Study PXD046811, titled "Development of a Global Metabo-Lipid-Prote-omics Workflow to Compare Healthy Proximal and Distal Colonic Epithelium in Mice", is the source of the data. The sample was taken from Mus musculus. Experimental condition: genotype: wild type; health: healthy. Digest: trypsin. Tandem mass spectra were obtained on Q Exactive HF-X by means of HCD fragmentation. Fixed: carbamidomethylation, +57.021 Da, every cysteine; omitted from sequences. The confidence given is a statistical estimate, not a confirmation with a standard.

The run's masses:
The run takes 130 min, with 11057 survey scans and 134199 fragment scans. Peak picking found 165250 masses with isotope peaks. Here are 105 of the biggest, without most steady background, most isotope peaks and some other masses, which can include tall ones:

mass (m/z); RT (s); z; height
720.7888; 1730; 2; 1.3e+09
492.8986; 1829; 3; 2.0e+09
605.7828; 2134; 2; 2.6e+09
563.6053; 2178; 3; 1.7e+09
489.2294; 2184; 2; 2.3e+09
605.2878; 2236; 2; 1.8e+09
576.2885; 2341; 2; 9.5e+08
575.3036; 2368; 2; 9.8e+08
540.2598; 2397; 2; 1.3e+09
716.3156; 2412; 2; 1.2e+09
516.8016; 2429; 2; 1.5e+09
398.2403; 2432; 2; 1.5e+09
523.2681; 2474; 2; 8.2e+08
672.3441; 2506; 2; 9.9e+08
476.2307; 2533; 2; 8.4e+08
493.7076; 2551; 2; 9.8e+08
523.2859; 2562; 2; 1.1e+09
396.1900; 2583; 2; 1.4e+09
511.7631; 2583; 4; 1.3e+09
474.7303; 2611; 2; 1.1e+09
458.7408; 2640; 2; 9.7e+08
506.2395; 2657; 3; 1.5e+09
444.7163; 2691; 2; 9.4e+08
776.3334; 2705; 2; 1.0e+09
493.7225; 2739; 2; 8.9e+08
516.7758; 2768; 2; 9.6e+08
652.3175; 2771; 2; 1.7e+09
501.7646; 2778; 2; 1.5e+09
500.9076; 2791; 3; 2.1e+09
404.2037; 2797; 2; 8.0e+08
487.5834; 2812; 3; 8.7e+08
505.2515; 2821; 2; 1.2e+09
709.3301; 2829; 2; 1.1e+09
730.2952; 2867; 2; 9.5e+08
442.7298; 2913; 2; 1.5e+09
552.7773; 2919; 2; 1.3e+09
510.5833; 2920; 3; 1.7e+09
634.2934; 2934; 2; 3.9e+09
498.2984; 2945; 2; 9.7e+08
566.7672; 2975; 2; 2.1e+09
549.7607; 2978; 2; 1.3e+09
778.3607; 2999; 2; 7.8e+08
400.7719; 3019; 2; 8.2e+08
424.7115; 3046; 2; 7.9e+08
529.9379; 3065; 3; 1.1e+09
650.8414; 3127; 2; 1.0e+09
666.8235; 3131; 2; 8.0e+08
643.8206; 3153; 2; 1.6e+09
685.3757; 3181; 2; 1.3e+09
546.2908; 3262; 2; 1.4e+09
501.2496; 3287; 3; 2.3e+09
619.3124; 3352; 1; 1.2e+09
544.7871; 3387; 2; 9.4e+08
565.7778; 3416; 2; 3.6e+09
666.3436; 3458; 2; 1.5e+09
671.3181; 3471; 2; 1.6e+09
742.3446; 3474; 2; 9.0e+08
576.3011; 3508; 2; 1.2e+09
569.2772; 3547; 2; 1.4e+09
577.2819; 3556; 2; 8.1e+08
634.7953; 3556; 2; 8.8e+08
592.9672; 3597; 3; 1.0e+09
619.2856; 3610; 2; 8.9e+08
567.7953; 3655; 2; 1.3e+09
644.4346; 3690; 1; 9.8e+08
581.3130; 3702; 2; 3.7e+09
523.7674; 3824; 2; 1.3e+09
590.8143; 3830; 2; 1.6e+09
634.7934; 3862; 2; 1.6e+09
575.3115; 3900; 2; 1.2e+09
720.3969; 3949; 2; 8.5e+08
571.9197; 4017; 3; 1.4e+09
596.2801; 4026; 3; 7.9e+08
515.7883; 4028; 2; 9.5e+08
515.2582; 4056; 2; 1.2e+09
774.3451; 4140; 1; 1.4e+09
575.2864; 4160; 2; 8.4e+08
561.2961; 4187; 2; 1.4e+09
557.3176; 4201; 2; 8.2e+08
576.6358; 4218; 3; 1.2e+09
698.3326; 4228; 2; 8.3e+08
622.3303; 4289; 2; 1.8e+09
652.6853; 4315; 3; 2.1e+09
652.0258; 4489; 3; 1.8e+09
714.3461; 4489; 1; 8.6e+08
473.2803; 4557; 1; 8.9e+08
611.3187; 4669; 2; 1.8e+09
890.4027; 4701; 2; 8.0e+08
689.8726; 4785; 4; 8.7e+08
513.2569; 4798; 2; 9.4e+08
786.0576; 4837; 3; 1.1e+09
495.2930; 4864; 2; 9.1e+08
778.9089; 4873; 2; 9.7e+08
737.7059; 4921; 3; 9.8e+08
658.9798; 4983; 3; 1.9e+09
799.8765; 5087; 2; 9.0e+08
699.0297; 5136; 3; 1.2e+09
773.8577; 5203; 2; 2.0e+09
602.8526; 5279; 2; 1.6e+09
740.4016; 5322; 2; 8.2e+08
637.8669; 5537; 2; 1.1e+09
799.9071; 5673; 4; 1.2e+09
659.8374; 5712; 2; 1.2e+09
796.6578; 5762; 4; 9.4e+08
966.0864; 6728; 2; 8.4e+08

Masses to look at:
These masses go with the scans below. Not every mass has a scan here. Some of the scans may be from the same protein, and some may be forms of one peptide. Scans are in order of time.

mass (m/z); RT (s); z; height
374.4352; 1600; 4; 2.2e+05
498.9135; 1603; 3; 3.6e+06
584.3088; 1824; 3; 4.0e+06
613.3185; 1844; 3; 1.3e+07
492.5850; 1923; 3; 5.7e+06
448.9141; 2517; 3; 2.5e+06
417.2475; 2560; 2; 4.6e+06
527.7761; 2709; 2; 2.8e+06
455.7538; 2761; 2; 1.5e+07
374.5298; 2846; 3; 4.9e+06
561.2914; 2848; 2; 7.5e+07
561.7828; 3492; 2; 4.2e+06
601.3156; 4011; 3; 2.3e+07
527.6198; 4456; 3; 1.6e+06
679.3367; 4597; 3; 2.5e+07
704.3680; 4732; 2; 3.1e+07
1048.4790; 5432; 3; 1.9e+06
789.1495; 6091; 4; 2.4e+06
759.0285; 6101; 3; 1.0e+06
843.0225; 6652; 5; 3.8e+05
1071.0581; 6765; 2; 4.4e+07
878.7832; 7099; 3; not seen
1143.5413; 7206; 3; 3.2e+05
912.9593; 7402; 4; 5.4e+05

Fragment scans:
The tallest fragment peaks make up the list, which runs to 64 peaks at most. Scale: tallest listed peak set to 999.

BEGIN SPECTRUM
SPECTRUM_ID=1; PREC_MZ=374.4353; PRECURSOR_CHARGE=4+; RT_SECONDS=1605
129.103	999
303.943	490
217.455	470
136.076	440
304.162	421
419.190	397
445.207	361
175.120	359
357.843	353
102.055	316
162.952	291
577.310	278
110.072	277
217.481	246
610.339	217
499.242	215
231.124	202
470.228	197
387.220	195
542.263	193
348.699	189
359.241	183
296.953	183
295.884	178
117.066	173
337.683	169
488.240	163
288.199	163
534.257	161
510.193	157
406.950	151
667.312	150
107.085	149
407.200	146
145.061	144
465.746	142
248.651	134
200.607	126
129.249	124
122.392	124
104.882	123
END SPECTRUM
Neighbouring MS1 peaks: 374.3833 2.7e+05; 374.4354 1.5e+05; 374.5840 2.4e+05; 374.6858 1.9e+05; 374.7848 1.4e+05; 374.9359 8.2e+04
Possible peptides:
- KPDHVPVSSEDER [confident, 99%]
From: Ubiquitin-like modifier-activating enzyme 6 (Uba6, Q8C7R4)
Peaks accounted for:
immonium E 102.055
immonium H 110.072
y1 175.120
y2 304.162
b6(2+) 337.683
b7(2+) 387.220
y3 419.190
b5 577.310

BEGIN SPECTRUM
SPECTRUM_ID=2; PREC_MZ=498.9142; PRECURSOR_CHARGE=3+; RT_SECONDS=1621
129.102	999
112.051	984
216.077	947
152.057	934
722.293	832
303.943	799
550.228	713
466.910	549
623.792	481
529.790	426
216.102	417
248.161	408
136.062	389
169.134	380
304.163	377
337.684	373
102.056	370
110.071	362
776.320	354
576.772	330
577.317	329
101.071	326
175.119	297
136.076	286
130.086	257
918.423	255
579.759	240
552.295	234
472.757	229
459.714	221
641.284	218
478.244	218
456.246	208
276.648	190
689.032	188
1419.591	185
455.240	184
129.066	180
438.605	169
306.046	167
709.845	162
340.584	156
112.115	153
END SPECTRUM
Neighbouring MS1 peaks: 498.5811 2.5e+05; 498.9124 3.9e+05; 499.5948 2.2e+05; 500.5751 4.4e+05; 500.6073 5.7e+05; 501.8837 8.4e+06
Same neutral mass as scan 1, in a different charge state and at about the same time. Recurring here: scan 1's b5, b6(2+), y1 and y2.
Possible peptides:
- KPDHVPVSSEDER [fairly confident, 90%]
From: Ubiquitin-like modifier-activating enzyme 6 (Uba6, Q8C7R4)
Peaks accounted for:
immonium E 102.056
immonium H 110.071
y1 175.119
y2 304.163
b6(2+) 337.684
y8(2+) 459.714
b4 478.244
b5 577.317
y6 722.293
y8 918.423

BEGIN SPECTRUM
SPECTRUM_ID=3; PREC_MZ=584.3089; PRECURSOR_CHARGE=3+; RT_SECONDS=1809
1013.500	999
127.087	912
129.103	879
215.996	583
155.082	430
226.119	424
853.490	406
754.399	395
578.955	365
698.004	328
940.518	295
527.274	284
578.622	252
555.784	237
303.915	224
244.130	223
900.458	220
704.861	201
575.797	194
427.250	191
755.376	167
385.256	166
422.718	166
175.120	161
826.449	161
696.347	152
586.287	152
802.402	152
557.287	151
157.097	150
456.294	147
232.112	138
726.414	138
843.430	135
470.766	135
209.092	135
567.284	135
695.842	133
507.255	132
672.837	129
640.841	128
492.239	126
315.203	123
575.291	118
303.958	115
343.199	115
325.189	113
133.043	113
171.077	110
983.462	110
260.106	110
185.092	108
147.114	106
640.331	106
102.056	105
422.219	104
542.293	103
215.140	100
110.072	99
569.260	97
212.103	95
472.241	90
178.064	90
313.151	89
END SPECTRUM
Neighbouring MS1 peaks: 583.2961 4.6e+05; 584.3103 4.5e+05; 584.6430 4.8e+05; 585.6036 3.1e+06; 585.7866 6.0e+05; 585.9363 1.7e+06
Possible peptides:
- DKVENPQSPENKPLR [confident, 99%]
From: Cadherin-17 (Cdh17, Q9R100)
Peaks accounted for:
immonium E 102.056
y1 175.120
b2-H2O 226.119
b2 244.130
internal PQS 313.151
a3 315.203
b3-H2O 325.189
b3 343.199
y3 385.256
y7(2+) 427.250
y8(2+) 470.766
b4 472.241
b5-NH3 569.260
b5 586.287
y12-NH3(2+) 696.347
y12(2+) 704.861
y13(2+) 754.399
y7 853.490
y8 940.518

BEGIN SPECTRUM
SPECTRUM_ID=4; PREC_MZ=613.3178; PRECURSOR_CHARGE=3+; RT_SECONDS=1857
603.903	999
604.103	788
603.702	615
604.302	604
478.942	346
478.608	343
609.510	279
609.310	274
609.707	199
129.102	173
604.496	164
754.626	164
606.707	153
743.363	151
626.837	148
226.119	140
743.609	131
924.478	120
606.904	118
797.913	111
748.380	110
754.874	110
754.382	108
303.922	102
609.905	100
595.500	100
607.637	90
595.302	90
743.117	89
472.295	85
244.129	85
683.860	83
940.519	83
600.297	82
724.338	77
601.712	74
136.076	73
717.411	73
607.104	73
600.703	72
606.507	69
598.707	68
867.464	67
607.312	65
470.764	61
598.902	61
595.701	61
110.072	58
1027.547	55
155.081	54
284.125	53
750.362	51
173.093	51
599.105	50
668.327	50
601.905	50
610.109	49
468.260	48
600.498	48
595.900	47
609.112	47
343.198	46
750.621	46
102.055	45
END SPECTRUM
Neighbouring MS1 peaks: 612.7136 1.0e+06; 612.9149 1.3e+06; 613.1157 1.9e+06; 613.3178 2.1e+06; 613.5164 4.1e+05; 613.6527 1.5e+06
Compared with scan 3, the neutral mass is about 87.03 Da heavier. The peaks in common include scan 3's b2 and b3. Shifted by that mass, divided by the ion's charge: scan 3's y7 to 940.519 (y8 here), y7(2+) to 470.764 (y8(2+) here), y8 to 1027.547 (y9 here), y12(2+) to 748.380 (y13(2+) here), y13(2+) to 797.913 (y14(2+) here).
Possible peptides:
- DKVENPQSPENKPLRS [fairly confident, 90%]
From: Cadherin-17 (Cdh17, Q9R100)
Peaks accounted for:
immonium E 102.055
b2-H2O 226.119
b2 244.129
b3 343.198
y8(2+) 470.764
y4 472.295
prec-H2O(3+) 607.312
prec-NH3(3+) 607.637
y11(2+) 626.837
y12(2+) 683.860
y13(2+) 748.380
y14(2+) 797.913
y8 940.519
y9 1027.547

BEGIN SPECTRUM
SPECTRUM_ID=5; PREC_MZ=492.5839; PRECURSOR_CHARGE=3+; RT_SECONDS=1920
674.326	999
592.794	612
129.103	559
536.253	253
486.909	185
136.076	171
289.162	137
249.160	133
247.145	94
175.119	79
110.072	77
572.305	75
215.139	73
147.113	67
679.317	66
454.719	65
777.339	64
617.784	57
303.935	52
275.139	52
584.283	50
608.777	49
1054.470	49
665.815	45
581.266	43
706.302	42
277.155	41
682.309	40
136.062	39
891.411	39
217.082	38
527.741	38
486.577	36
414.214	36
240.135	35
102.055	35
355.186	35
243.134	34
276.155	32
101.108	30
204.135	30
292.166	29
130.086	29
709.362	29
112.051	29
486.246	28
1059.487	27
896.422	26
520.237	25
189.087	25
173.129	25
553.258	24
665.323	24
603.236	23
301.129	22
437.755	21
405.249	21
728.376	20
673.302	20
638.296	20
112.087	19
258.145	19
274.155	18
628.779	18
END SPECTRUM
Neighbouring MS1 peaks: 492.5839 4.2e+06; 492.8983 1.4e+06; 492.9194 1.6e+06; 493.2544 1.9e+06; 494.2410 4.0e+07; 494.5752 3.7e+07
Possible peptides:
- KYIYGNRYENR [confident, 99%]
From: Cell surface A33 antigen (Gpa33, Q9JKA5)
Peaks accounted for:
a1 101.108
immonium E 102.055
immonium R-NH3 112.087
immonium Y 136.076
y1 175.119
internal YI-CO 249.160
b2-H2O 274.155
b2-NH3 275.139
internal YI 277.155
y2 289.162
b2 292.166
b3 405.249
y7(2+) 454.719
prec-H2O(3+) 486.577
prec-NH3(3+) 486.909
y8-NH3(2+) 527.741
y8(2+) 536.253
y4 581.266
y9-NH3(2+) 584.283
y9(2+) 592.794
y10-H2O(2+) 665.323
y10-NH3(2+) 665.815
y10(2+) 674.326
y7-NH3 891.411
y8-NH3 1054.470

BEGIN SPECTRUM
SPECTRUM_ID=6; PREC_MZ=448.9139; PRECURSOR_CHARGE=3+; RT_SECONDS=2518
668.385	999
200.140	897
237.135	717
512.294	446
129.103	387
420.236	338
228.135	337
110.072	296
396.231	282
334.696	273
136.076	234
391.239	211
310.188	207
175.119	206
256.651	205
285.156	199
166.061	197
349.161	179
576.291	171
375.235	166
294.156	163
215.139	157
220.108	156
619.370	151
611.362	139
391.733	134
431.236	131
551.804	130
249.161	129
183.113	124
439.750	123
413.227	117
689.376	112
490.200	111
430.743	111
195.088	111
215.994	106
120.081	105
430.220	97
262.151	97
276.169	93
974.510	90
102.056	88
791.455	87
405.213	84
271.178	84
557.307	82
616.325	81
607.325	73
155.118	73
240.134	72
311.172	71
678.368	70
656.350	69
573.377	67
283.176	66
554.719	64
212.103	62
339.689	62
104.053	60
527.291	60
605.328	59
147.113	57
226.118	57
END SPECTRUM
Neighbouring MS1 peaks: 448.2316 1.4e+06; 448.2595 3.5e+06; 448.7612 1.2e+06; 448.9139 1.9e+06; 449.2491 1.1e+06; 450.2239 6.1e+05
Possible peptides:
- IEKDGLLYHTR [confident, 99%]
From: Cadherin-17 (Cdh17, Q9R100)
Peaks accounted for:
immonium E 102.056
immonium H 110.072
immonium Y 136.076
y1 175.119
a2 215.139
y2 276.169
y3 413.227
y9(2+) 551.804
y4 576.291
y10-H2O(2+) 607.325
y10(2+) 616.325
y5 689.376
y8 974.510

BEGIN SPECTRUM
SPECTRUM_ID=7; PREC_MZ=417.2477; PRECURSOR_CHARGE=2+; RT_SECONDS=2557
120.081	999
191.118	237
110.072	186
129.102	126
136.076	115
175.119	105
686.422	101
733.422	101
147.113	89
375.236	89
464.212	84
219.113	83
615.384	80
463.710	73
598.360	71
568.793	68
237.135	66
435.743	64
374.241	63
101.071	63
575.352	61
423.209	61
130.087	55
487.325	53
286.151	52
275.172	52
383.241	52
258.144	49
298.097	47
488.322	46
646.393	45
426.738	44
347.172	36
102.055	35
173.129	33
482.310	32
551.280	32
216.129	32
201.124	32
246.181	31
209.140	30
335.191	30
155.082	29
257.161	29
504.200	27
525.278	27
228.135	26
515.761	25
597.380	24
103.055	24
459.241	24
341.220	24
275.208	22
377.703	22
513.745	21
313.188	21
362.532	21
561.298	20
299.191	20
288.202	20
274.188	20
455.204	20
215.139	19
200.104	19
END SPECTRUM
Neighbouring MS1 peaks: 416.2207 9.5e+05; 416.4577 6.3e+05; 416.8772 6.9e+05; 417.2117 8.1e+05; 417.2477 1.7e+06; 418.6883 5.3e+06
Possible peptides:
- FAQIVQK [confident, 99%]
From: Mitochondrial import inner membrane translocase subunit Tim8 B (Timm8b, P62077)
Peaks accounted for:
immonium Q 101.071
immonium F 120.081
y1-H2O 129.102
y1-NH3 130.087
y1 147.113
a2 191.118
internal AQ 200.104
b2 219.113
internal VQ 228.135
y2-H2O 257.161
y2-NH3 258.144
y2 275.172
internal AQI 313.188
internal QIV 341.220
b3 347.172
y3 374.241
y4 487.325
y5-NH3 598.360
y5 615.384
y6 686.422
Likely co-fragmented peptide: FACHSASLTVR/3 at m/z 416.87, with y1 175.119, y2 274.188, y3 375.236, y4 488.322, y5 575.352, y6 646.393, y7 733.422

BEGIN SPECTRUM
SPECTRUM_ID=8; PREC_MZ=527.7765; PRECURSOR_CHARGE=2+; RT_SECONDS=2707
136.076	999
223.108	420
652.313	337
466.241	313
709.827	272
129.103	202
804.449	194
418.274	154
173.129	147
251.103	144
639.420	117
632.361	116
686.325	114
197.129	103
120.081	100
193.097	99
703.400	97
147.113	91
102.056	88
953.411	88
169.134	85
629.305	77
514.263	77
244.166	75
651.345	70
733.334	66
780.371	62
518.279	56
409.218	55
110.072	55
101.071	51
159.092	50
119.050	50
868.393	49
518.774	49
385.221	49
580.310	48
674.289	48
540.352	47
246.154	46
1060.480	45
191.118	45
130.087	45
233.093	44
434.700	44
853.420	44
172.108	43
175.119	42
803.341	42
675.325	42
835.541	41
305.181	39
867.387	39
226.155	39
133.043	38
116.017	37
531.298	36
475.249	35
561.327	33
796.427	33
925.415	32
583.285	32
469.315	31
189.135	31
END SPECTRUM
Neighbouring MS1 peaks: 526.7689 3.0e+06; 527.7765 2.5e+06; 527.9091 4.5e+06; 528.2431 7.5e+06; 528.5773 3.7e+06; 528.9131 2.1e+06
Possible peptides:
- SYTAAEATLK [confident, 99%]
From: Ubiquitin-like modifier-activating enzyme 6 (Uba6, Q8C7R4)
Peaks accounted for:
immonium E 102.056
y1-H2O 129.103
y1-NH3 130.087
immonium Y 136.076
y1 147.113
a2 223.108
b2-H2O 233.093
b2 251.103
y9-H2O(2+) 475.249
prec-H2O(2+) 518.774
y5 561.327
y6 632.361
y7 703.400
y8 804.449

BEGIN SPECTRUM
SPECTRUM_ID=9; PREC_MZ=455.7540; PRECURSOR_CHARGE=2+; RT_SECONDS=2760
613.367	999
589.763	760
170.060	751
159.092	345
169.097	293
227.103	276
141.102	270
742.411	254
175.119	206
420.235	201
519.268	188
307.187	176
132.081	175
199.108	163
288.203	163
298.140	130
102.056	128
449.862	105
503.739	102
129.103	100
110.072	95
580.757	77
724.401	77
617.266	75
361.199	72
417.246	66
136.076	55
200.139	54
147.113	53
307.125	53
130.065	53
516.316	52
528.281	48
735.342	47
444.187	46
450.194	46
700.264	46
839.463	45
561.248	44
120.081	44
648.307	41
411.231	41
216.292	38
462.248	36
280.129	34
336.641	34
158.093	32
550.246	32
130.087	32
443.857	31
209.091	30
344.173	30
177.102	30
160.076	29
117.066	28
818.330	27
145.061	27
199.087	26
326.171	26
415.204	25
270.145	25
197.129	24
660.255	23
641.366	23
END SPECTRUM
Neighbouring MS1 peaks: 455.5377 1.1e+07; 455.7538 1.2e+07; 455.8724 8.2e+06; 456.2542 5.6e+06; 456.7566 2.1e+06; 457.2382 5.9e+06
Possible peptides:
- APEPVEIR [confident, 99%]
From: Cadherin-17 (Cdh17, Q9R100)
Peaks accounted for:
immonium E 102.056
a2 141.102
y1-NH3 158.093
b2 169.097
y1 175.119
internal PV 197.129
internal PE-CO 199.108
internal PE-H2O 209.091
internal PE 227.103
a3 270.145
b3-H2O 280.129
y2 288.203
b3 298.140
y5(2+) 307.187
internal EPV 326.171
y7-H2O(2+) 411.231
y3 417.246
y7(2+) 420.235
y4 516.316
y5 613.367
y6-H2O 724.401
y6 742.411
y7 839.463
Likely co-fragmented peptide: WGDRDSEGTWR/3 at m/z 455.54, with y2 361.199, y3 462.248, y4 519.268, y5 648.307, y6 735.342

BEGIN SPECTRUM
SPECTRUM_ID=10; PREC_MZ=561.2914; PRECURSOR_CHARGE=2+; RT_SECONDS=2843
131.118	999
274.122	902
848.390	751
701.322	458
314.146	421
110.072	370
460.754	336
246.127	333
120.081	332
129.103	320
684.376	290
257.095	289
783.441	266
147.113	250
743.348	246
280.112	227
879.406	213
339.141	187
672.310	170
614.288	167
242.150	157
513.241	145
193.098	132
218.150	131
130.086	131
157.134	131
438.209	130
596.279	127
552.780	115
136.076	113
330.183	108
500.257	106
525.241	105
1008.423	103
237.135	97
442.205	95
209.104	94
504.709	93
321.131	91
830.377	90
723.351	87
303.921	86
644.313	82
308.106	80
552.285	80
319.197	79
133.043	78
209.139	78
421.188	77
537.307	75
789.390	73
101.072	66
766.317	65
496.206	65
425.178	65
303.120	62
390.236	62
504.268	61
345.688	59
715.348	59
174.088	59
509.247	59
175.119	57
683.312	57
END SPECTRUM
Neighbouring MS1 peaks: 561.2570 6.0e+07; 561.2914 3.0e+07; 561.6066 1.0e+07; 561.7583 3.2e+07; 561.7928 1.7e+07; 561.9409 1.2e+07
Possible peptides:
- NSHVFFATAK [confident, 99%]
From: Cadherin-17 (Cdh17, Q9R100)
Peaks accounted for:
immonium H 110.072
immonium F 120.081
y1-H2O 129.103
y1-NH3 130.086
y1 147.113
a2 174.088
y2 218.150
y3 319.197
b3-H2O 321.131
b3 339.141
y4 390.236
b4-NH3 421.188
b4 438.209
y8(2+) 460.754
y9(2+) 504.268
y5 537.307
prec-H2O(2+) 552.285
prec-NH3(2+) 552.780
y6 684.376
y7 783.441

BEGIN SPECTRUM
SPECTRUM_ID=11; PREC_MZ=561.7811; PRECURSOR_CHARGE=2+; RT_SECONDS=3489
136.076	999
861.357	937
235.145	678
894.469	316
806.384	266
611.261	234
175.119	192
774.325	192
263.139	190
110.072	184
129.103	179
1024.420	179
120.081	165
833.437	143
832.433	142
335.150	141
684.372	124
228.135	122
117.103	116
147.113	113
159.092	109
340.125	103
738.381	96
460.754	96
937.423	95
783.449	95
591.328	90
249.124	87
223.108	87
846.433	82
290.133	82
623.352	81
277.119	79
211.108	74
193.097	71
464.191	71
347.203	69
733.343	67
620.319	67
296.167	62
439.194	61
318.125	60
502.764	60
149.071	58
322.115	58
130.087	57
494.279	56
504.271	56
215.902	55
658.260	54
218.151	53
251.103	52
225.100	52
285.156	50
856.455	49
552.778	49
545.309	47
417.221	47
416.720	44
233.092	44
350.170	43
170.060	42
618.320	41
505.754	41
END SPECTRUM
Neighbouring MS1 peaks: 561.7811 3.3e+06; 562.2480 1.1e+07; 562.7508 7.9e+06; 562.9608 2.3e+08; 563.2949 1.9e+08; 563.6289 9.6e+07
Against scan 10, this peptide measures about 0.98 Da heavier. Shared peaks include scan 10's y1, y2, y6, y7, y8(2+) and y9(2+). Shifted by that mass: that scan's b3 to 340.125, b4 to 439.194.
Possible peptides:
- N[Deamidated]SHVFFATAK [fairly confident, 95%]
From: Cadherin-17 (Cdh17, Q9R100)
Peaks accounted for:
immonium H 110.072
immonium F 120.081
y1-H2O 129.103
y1-NH3 130.087
y1 147.113
y2 218.151
b3-H2O 322.115
b3 340.125
b4 439.194
y8(2+) 460.754
y9(2+) 504.271
prec-H2O(2+) 552.778
y6 684.372
y7 783.449

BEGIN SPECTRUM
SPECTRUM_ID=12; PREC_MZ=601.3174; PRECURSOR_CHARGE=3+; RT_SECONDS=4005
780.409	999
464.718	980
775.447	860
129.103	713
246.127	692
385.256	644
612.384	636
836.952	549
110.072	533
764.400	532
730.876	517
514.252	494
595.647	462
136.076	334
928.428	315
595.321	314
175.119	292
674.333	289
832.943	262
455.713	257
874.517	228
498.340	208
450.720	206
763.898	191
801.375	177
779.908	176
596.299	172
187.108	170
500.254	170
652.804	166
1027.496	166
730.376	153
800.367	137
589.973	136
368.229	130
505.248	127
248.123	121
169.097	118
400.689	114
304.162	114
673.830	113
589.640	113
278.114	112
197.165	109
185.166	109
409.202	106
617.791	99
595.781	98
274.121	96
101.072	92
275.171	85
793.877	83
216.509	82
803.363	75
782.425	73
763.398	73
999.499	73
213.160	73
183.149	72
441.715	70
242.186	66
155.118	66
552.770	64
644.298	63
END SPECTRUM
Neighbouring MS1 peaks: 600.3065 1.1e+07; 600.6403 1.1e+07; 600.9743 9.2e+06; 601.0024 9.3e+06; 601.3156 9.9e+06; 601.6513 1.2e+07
Possible peptides:
- HTRFEEQVYNIPIR [confident, 99%]
From: Cadherin-17 (Cdh17, Q9R100)
Peaks accounted for:
immonium Q 101.072
immonium H 110.072
immonium Y 136.076
y1 175.119
internal YN 278.114
y3-NH3 368.229
y3 385.256
b6(2+) 400.689
b7-H2O(2+) 455.713
b7(2+) 464.718
y4 498.340
b8-H2O(2+) 505.248
b8(2+) 514.252
prec-NH3(3+) 595.647
b9(2+) 595.781
y5 612.384
b10-NH3(2+) 644.298
b10(2+) 652.804
y6 775.447
y12(2+) 782.425
b6 800.367
y13(2+) 832.943
y7 874.517
b7 928.428
a8 999.499
b8 1027.496

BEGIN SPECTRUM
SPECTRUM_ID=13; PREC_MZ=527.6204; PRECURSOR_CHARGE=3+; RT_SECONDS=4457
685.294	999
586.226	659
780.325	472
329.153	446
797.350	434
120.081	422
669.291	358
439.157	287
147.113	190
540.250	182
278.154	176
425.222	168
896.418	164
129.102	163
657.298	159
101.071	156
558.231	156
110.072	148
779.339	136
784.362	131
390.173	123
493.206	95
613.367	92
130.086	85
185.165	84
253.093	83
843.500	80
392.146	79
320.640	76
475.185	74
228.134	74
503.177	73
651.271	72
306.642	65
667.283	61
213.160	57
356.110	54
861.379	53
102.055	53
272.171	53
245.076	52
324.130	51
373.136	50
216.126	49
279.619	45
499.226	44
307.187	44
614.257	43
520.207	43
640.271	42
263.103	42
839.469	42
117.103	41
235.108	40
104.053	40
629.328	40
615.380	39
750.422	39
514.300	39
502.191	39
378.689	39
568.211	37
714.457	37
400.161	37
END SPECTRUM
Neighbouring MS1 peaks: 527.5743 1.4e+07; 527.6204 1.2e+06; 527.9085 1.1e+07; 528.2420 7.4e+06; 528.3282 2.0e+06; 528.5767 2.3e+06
Possible peptides:
- ENIWKAPEPVEIR [tentative, 45%]
- TPPRQSRSNSPQPK isolated at M+1 [doubtful, 10%]
The fragments do not clearly separate these candidates.
From: Cadherin-17 (Cdh17, Q9R100), if the peptide is right
Peaks accounted for (top candidate):
a1 102.055
y5(2+) 307.187
y5 613.367
y7 839.469

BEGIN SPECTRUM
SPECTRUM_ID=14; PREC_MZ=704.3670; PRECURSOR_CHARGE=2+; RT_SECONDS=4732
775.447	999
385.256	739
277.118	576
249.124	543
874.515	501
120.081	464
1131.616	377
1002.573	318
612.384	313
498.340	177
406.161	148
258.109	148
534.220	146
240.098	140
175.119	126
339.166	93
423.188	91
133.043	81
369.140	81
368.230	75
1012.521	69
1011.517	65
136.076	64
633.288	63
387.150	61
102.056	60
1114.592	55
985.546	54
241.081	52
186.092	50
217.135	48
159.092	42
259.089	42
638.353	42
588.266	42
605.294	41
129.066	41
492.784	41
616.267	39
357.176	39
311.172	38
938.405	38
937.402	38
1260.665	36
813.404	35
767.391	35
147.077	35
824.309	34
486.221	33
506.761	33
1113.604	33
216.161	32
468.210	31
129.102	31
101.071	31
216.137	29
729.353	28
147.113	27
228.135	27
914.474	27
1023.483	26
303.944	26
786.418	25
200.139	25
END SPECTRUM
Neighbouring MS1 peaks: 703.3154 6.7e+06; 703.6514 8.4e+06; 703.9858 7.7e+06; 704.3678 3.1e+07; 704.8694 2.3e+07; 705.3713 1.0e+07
Compared with scan 12, the neutral mass is about 394.21 Da lighter. Recurring here: scan 12's y1, y3, y4, y5, y6 and y7. Moved by the same mass: scan 12's b6 to 406.161 (b3 here), b7 to 534.220 (b4 here), b8 to 633.288 (b5 here).
Possible peptides:
- FEEQVYNIPIR [confident, 99%]
From: Cadherin-17 (Cdh17, Q9R100)
Peaks accounted for:
immonium Q 101.071
immonium E 102.056
immonium F 120.081
immonium Y 136.076
y1 175.119
internal QV-CO 200.139
internal QV 228.135
internal EQ-H2O 240.098
a2 249.124
internal EQ 258.109
b2 277.118
internal EQV-H2O 339.166
internal EQV 357.176
y3-NH3 368.230
internal EEQ-H2O 369.140
y3 385.256
internal EEQ 387.150
b3 406.161
internal EEQV 486.221
y4 498.340
b4 534.220
a5 605.294
y5 612.384
b5-NH3 616.267
b5 633.288
y6 775.447
y7 874.515
y8-NH3 985.546
y8 1002.573
b8 1023.483
y9-H2O 1113.604
y9-NH3 1114.592
y9 1131.616
y10 1260.665

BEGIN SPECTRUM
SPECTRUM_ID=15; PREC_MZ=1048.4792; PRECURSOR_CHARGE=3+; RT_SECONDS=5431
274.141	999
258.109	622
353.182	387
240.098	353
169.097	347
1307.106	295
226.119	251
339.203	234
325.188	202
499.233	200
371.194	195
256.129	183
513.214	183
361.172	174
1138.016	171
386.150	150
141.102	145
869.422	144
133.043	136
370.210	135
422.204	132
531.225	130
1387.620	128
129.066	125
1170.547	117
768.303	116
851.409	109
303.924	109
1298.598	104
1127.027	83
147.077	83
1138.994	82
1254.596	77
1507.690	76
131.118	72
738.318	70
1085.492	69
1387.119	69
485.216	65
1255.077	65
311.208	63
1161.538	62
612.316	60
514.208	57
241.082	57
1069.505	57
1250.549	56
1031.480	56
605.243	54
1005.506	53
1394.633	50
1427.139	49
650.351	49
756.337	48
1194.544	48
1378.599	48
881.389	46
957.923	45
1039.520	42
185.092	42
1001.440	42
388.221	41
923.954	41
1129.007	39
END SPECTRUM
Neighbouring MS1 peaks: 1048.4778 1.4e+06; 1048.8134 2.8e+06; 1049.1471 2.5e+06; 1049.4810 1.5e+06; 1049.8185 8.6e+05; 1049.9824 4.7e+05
Possible peptides:
- EQICPQIPVDEHDMKVDEVLYEDSPAS [fairly confident, 90%]
From: 5-formyltetrahydrofolate cyclo-ligase (Mthfs, Q9D110)
Peaks accounted for:
immonium C(cam) 133.043
internal PA-CO 141.102
internal PA 169.097
internal SP 185.092
internal PQ 226.119
b2-H2O 240.098
b2-NH3 241.082
y3-H2O 256.129
b2 258.109
y3 274.141
internal PQI 339.203
b3-H2O 353.182
y4 361.172
b3 371.194
internal CPQ 386.150
internal QICP 499.233
b4-H2O 513.214
b4 531.225
y6 605.243
internal PQIPVD 650.351
b6-H2O 738.318
b6 756.337
y7 768.303
b7-H2O 851.409
b7 869.422
y8 881.389
y20-H2O(2+) 1129.007
y20(2+) 1138.016
y21(2+) 1194.544
y23-NH3(2+) 1298.598
y23(2+) 1307.106
y24-NH3(2+) 1378.599
y24(2+) 1387.119
y24(2+)+i 1387.620
b24-NH3(2+) 1427.139
y26(2+) 1507.690

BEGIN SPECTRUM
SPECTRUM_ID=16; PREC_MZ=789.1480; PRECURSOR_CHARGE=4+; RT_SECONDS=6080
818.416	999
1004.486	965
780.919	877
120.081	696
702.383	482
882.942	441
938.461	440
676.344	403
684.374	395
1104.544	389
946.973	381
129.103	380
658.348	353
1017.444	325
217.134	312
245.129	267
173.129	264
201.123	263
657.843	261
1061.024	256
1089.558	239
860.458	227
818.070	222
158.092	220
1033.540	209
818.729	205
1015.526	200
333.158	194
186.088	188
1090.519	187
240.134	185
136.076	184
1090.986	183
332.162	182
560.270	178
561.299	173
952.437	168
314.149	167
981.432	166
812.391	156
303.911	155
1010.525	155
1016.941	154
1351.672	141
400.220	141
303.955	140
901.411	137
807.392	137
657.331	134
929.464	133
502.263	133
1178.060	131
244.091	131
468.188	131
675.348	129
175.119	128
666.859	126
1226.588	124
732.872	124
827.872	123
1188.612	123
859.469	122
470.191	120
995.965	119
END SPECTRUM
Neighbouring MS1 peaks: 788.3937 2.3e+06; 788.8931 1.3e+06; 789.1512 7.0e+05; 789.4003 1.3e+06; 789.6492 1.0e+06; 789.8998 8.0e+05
Possible peptides:
- EKLSPFPFSIDQEGNIYVTQALDREEK [confident, 99%]
From: Cadherin-17 (Cdh17, Q9R100)
Peaks accounted for:
immonium F 120.081
y1-H2O 129.103
immonium Y 136.076
internal LS-CO 173.129
internal LS 201.123
internal PF-CO 217.134
b2-H2O 240.134
internal DQ 244.091
internal PF 245.129
internal SPF-H2O 314.149
internal SPF 332.162
b7(2+) 400.220
internal PFSID 560.270
y4 561.299
y11(2+) 676.344
b6-H2O 684.374
b6 702.383
y13-H2O(2+) 780.919
y21(3+) 818.070
y14(2+) 818.416
y7 860.458
y15(2+) 882.942
b8-NH3 929.464
y16-NH3(2+) 938.461
y16(2+) 946.973
y17-NH3(2+) 995.965
y17(2+) 1004.486
b9-H2O 1015.526
b9 1033.540
y18(2+) 1061.024
y9 1089.558
y19(2+) 1104.544
y20(2+) 1178.060
y10 1188.612
y21(2+) 1226.588
y11 1351.672

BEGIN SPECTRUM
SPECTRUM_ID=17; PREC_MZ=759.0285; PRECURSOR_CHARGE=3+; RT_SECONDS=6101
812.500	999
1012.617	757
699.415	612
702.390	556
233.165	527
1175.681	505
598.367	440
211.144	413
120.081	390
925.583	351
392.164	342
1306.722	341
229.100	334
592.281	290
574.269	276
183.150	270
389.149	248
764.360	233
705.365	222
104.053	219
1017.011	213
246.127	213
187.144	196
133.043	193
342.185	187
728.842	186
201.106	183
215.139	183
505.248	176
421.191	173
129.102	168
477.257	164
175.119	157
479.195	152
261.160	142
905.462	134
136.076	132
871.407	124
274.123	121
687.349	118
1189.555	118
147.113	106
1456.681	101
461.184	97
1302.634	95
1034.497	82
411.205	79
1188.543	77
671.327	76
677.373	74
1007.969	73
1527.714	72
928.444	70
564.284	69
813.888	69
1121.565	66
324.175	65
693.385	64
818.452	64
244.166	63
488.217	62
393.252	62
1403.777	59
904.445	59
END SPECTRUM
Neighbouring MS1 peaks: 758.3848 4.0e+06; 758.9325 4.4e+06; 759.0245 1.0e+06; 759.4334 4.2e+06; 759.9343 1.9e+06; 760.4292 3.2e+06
Possible peptides:
- FICLDVAN[Deamidated]GYSEHFVEFVK [confident, 98%]
From: GMP reductase 1 (Gmpr, Q9DCZ1)
Peaks accounted for:
immonium F 120.081
y1-H2O 129.102
immonium C(cam) 133.043
immonium Y 136.076
y1 147.113
a2 233.165
b2 261.160
y3 393.252
b3 421.191
y11(2+) 671.327
y12(2+) 728.842
y13(2+) 764.360
y14(2+) 813.888
y15(2+) 871.407
y17(2+) 1007.969
y9 1121.565
y12 1456.681
y13 1527.714

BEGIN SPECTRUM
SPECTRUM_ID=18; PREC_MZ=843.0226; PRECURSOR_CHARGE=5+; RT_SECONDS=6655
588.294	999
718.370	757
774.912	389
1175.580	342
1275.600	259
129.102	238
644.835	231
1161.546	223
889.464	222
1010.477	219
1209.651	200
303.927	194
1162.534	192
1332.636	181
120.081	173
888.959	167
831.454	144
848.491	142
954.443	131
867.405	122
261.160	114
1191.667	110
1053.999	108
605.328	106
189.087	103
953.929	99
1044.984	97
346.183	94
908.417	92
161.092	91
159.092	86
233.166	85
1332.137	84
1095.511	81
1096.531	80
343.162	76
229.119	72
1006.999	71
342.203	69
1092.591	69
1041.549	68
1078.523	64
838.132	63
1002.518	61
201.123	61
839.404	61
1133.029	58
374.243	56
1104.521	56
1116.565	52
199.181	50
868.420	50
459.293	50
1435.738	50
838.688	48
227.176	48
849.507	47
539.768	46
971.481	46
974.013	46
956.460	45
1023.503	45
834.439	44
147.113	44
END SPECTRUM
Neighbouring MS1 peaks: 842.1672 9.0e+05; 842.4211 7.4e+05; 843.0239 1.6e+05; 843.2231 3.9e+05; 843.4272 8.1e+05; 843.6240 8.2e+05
Possible peptides:
- TSWNIHQPGEGDVREEALSTGGLDLIFLPGLGFDKDGNR [fairly confident, 90%]
From: 5-formyltetrahydrofolate cyclo-ligase (Mthfs, Q9D110)
Peaks accounted for:
immonium F 120.081
immonium W 159.092
a2 161.092
b2 189.087
internal LI-CO 199.181
internal LS 201.123
internal LI 227.176
internal LD 229.119
internal IF-CO 233.166
internal IF 261.160
internal LDL 342.203
internal GGLD 343.162
y3 346.183
internal LIF 374.243
y10(2+) 539.768
y11(2+) 588.294
y12(2+) 644.835
y13(2+) 718.370
y14(2+) 774.912
y15(2+) 831.454
b7 867.405
y16(2+) 888.959
y16(2+)+i 889.464
y8 908.417
b17(2+) 953.929
y18(2+) 974.013
y19(2+) 1002.518
b18(2+) 1010.477
b19-H2O(2+) 1044.984
b19(2+) 1053.999
y10 1078.523
b20-H2O(2+) 1095.511
b20(2+) 1104.521
b21(2+) 1133.029
b22(2+) 1161.546
y11 1175.580
b24(2+) 1275.600
b25(2+) 1332.137
b25(2+)+i 1332.636
y13 1435.738

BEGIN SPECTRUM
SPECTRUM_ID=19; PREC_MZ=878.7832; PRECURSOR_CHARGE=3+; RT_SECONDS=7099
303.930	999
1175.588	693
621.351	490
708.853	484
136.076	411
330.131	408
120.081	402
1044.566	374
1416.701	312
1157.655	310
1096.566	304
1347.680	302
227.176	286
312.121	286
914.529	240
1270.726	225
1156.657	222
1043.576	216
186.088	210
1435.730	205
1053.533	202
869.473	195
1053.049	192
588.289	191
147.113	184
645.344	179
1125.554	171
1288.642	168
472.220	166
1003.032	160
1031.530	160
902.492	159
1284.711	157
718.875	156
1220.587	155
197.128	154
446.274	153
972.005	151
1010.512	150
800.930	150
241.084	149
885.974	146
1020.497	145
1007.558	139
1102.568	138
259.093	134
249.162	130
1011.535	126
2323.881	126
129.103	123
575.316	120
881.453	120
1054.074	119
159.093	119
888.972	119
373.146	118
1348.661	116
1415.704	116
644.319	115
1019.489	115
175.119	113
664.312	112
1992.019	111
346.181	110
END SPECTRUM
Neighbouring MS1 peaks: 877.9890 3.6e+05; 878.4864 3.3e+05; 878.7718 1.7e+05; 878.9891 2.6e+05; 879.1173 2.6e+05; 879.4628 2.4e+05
Relative to scan 18, this peptide measures about 1576.75 Da lighter. Recurring here: that scan's y3, y11, y11(2+), y13 and y16(2+).
Possible peptides:
- EEALSTGGLDLIFLPGLGFDKDGNR [fairly confident, 90%]
From: 5-formyltetrahydrofolate cyclo-ligase (Mthfs, Q9D110)
Peaks accounted for:
immonium F 120.081
y1 175.119
b2-H2O 241.084
b2 259.093
b3-H2O 312.121
b3 330.131
y3 346.181
y11(2+) 588.289
y16(2+) 888.972
y20(2+) 1053.049
y21(2+) 1096.566
y11 1175.588
y12 1288.642
y13 1435.730

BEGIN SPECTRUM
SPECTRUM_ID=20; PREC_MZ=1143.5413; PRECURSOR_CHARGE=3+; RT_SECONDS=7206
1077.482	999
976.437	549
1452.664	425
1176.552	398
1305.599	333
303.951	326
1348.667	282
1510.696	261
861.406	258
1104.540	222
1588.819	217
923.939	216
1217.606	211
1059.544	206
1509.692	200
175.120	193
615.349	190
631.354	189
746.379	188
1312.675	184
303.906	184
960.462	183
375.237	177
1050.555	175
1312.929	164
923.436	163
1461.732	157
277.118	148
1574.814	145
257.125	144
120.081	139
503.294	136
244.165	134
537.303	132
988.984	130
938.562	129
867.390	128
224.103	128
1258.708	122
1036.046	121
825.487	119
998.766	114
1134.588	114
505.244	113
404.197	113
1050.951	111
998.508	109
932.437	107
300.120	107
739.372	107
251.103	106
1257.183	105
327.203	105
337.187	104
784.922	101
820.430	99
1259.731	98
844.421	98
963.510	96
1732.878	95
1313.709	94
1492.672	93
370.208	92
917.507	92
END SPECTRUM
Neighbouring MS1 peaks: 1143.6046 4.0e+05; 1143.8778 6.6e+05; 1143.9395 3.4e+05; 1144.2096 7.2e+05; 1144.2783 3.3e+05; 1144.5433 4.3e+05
Possible peptides:
- DYTGLFFCHPLSAPGSLIFEVTDDDQQSLR [fairly confident, 90%]
From: Cadherin-17 (Cdh17, Q9R100)
Peaks accounted for:
immonium F 120.081
y1 175.120
a2 251.103
internal QQ 257.125
internal FE 277.118
y3 375.237
y4 503.294
internal PGSLIF 615.349
y5 631.354
y6 746.379
y7 861.406
b17-H2O(2+) 923.436
b17-H2O(2+)+i 923.939
b17(2+) 932.437
y17(2+) 960.462
y8 976.437
b18(2+) 988.984
y9 1077.482
y10 1176.552
y11 1305.599
y12 1452.664
b13 1509.692
b13+i 1510.696

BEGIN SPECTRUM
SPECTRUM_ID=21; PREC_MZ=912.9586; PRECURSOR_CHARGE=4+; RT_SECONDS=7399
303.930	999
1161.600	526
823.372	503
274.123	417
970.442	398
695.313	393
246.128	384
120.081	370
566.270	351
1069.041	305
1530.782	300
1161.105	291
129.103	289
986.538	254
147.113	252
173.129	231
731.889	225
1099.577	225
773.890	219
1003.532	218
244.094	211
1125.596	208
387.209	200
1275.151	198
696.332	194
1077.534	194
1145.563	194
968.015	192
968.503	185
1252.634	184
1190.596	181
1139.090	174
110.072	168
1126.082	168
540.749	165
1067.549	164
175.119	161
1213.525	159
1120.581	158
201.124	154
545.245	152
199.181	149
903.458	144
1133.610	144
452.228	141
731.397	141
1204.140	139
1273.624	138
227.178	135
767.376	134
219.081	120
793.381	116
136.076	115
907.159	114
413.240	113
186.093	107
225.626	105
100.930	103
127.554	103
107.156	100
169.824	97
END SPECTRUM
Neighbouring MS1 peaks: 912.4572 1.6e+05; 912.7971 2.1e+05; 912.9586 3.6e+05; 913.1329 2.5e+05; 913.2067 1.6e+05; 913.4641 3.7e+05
Possible peptides:
- CLIADFSKPEAPLEIHLAMLALDQFQENYNR isolated at M+2 [confident, 99%]
From: Ubiquitin-like modifier-activating enzyme 6 (Uba6, Q8C7R4)
Peaks accounted for:
immonium H 110.072
immonium F 120.081
immonium Y 136.076
y1 175.119
a2 246.128
b2 274.123
b3 387.209
internal LIAD 413.240
y3 452.228
y8-H2O(2+) 540.749
y4 566.270
y5 695.313
y6 823.372
b17(2+) 968.015
y7 970.442
b18(2+) 1003.532
b19(2+) 1069.041
b20(2+) 1125.596
b21(2+) 1161.105
b21(2+)+i 1161.600
y9 1213.525
b23(2+) 1275.151

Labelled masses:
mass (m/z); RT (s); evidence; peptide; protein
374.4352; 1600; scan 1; KPDHVPVSSEDER; Uba6
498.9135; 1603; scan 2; KPDHVPVSSEDER; Uba6
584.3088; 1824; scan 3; DKVENPQSPENKPLR; Cdh17
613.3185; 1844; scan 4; DKVENPQSPENKPLRS; Cdh17
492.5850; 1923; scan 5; KYIYGNRYENR; Gpa33
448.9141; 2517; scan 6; IEKDGLLYHTR; Cdh17
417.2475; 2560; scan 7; FAQIVQK; Timm8b
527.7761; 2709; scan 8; SYTAAEATLK; Uba6
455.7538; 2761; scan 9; APEPVEIR; Cdh17
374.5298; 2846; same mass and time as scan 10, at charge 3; NSHVFFATAK; Cdh17
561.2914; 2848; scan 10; NSHVFFATAK; Cdh17
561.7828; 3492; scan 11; N[Deamidated]SHVFFATAK; Cdh17
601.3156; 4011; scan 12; HTRFEEQVYNIPIR; Cdh17
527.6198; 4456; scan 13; ENIWKAPEPVEIR (only a guess); Cdh17, if the peptide is right
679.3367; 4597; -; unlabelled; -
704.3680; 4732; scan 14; FEEQVYNIPIR; Cdh17
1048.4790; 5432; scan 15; EQICPQIPVDEHDMKVDEVLYEDSPAS; Mthfs
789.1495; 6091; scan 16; EKLSPFPFSIDQEGNIYVTQALDREEK; Cdh17
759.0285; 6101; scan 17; FICLDVAN[Deamidated]GYSEHFVEFVK; Gmpr
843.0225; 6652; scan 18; TSWNIHQPGEGDVREEALSTGGLDLIFLPGLGFDKDGNR; Mthfs
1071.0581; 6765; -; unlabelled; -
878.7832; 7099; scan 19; EEALSTGGLDLIFLPGLGFDKDGNR; Mthfs
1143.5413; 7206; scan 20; DYTGLFFCHPLSAPGSLIFEVTDDDQQSLR; Cdh17
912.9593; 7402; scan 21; CLIADFSKPEAPLEIHLAMLALDQFQENYNR isolated at M+2; Uba6

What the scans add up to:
- Scans 1, 2, 8 and 21: 3 peptides of Ubiquitin-like modifier-activating enzyme 6 (Uba6, Q8C7R4). These scans cover residues 311-341, 522-531 and 810-822 of its 1053 residues.
- Scans 3, 4, 6, 9, 10, 11, 12, 14, 16 and 20: 9 peptides of Cadherin-17 (Cdh17, Q9R100). These scans cover residues 71-81, 240-247, 276-312, 669-698, 731-744 and 812-827 of its 827 residues. Scan 13 may belong here too.
- Scans 15, 18 and 19: 3 peptides of 5-formyltetrahydrofolate cyclo-ligase (Mthfs, Q9D110). These scans cover residues 107-145 and 177-203 of its 203 residues.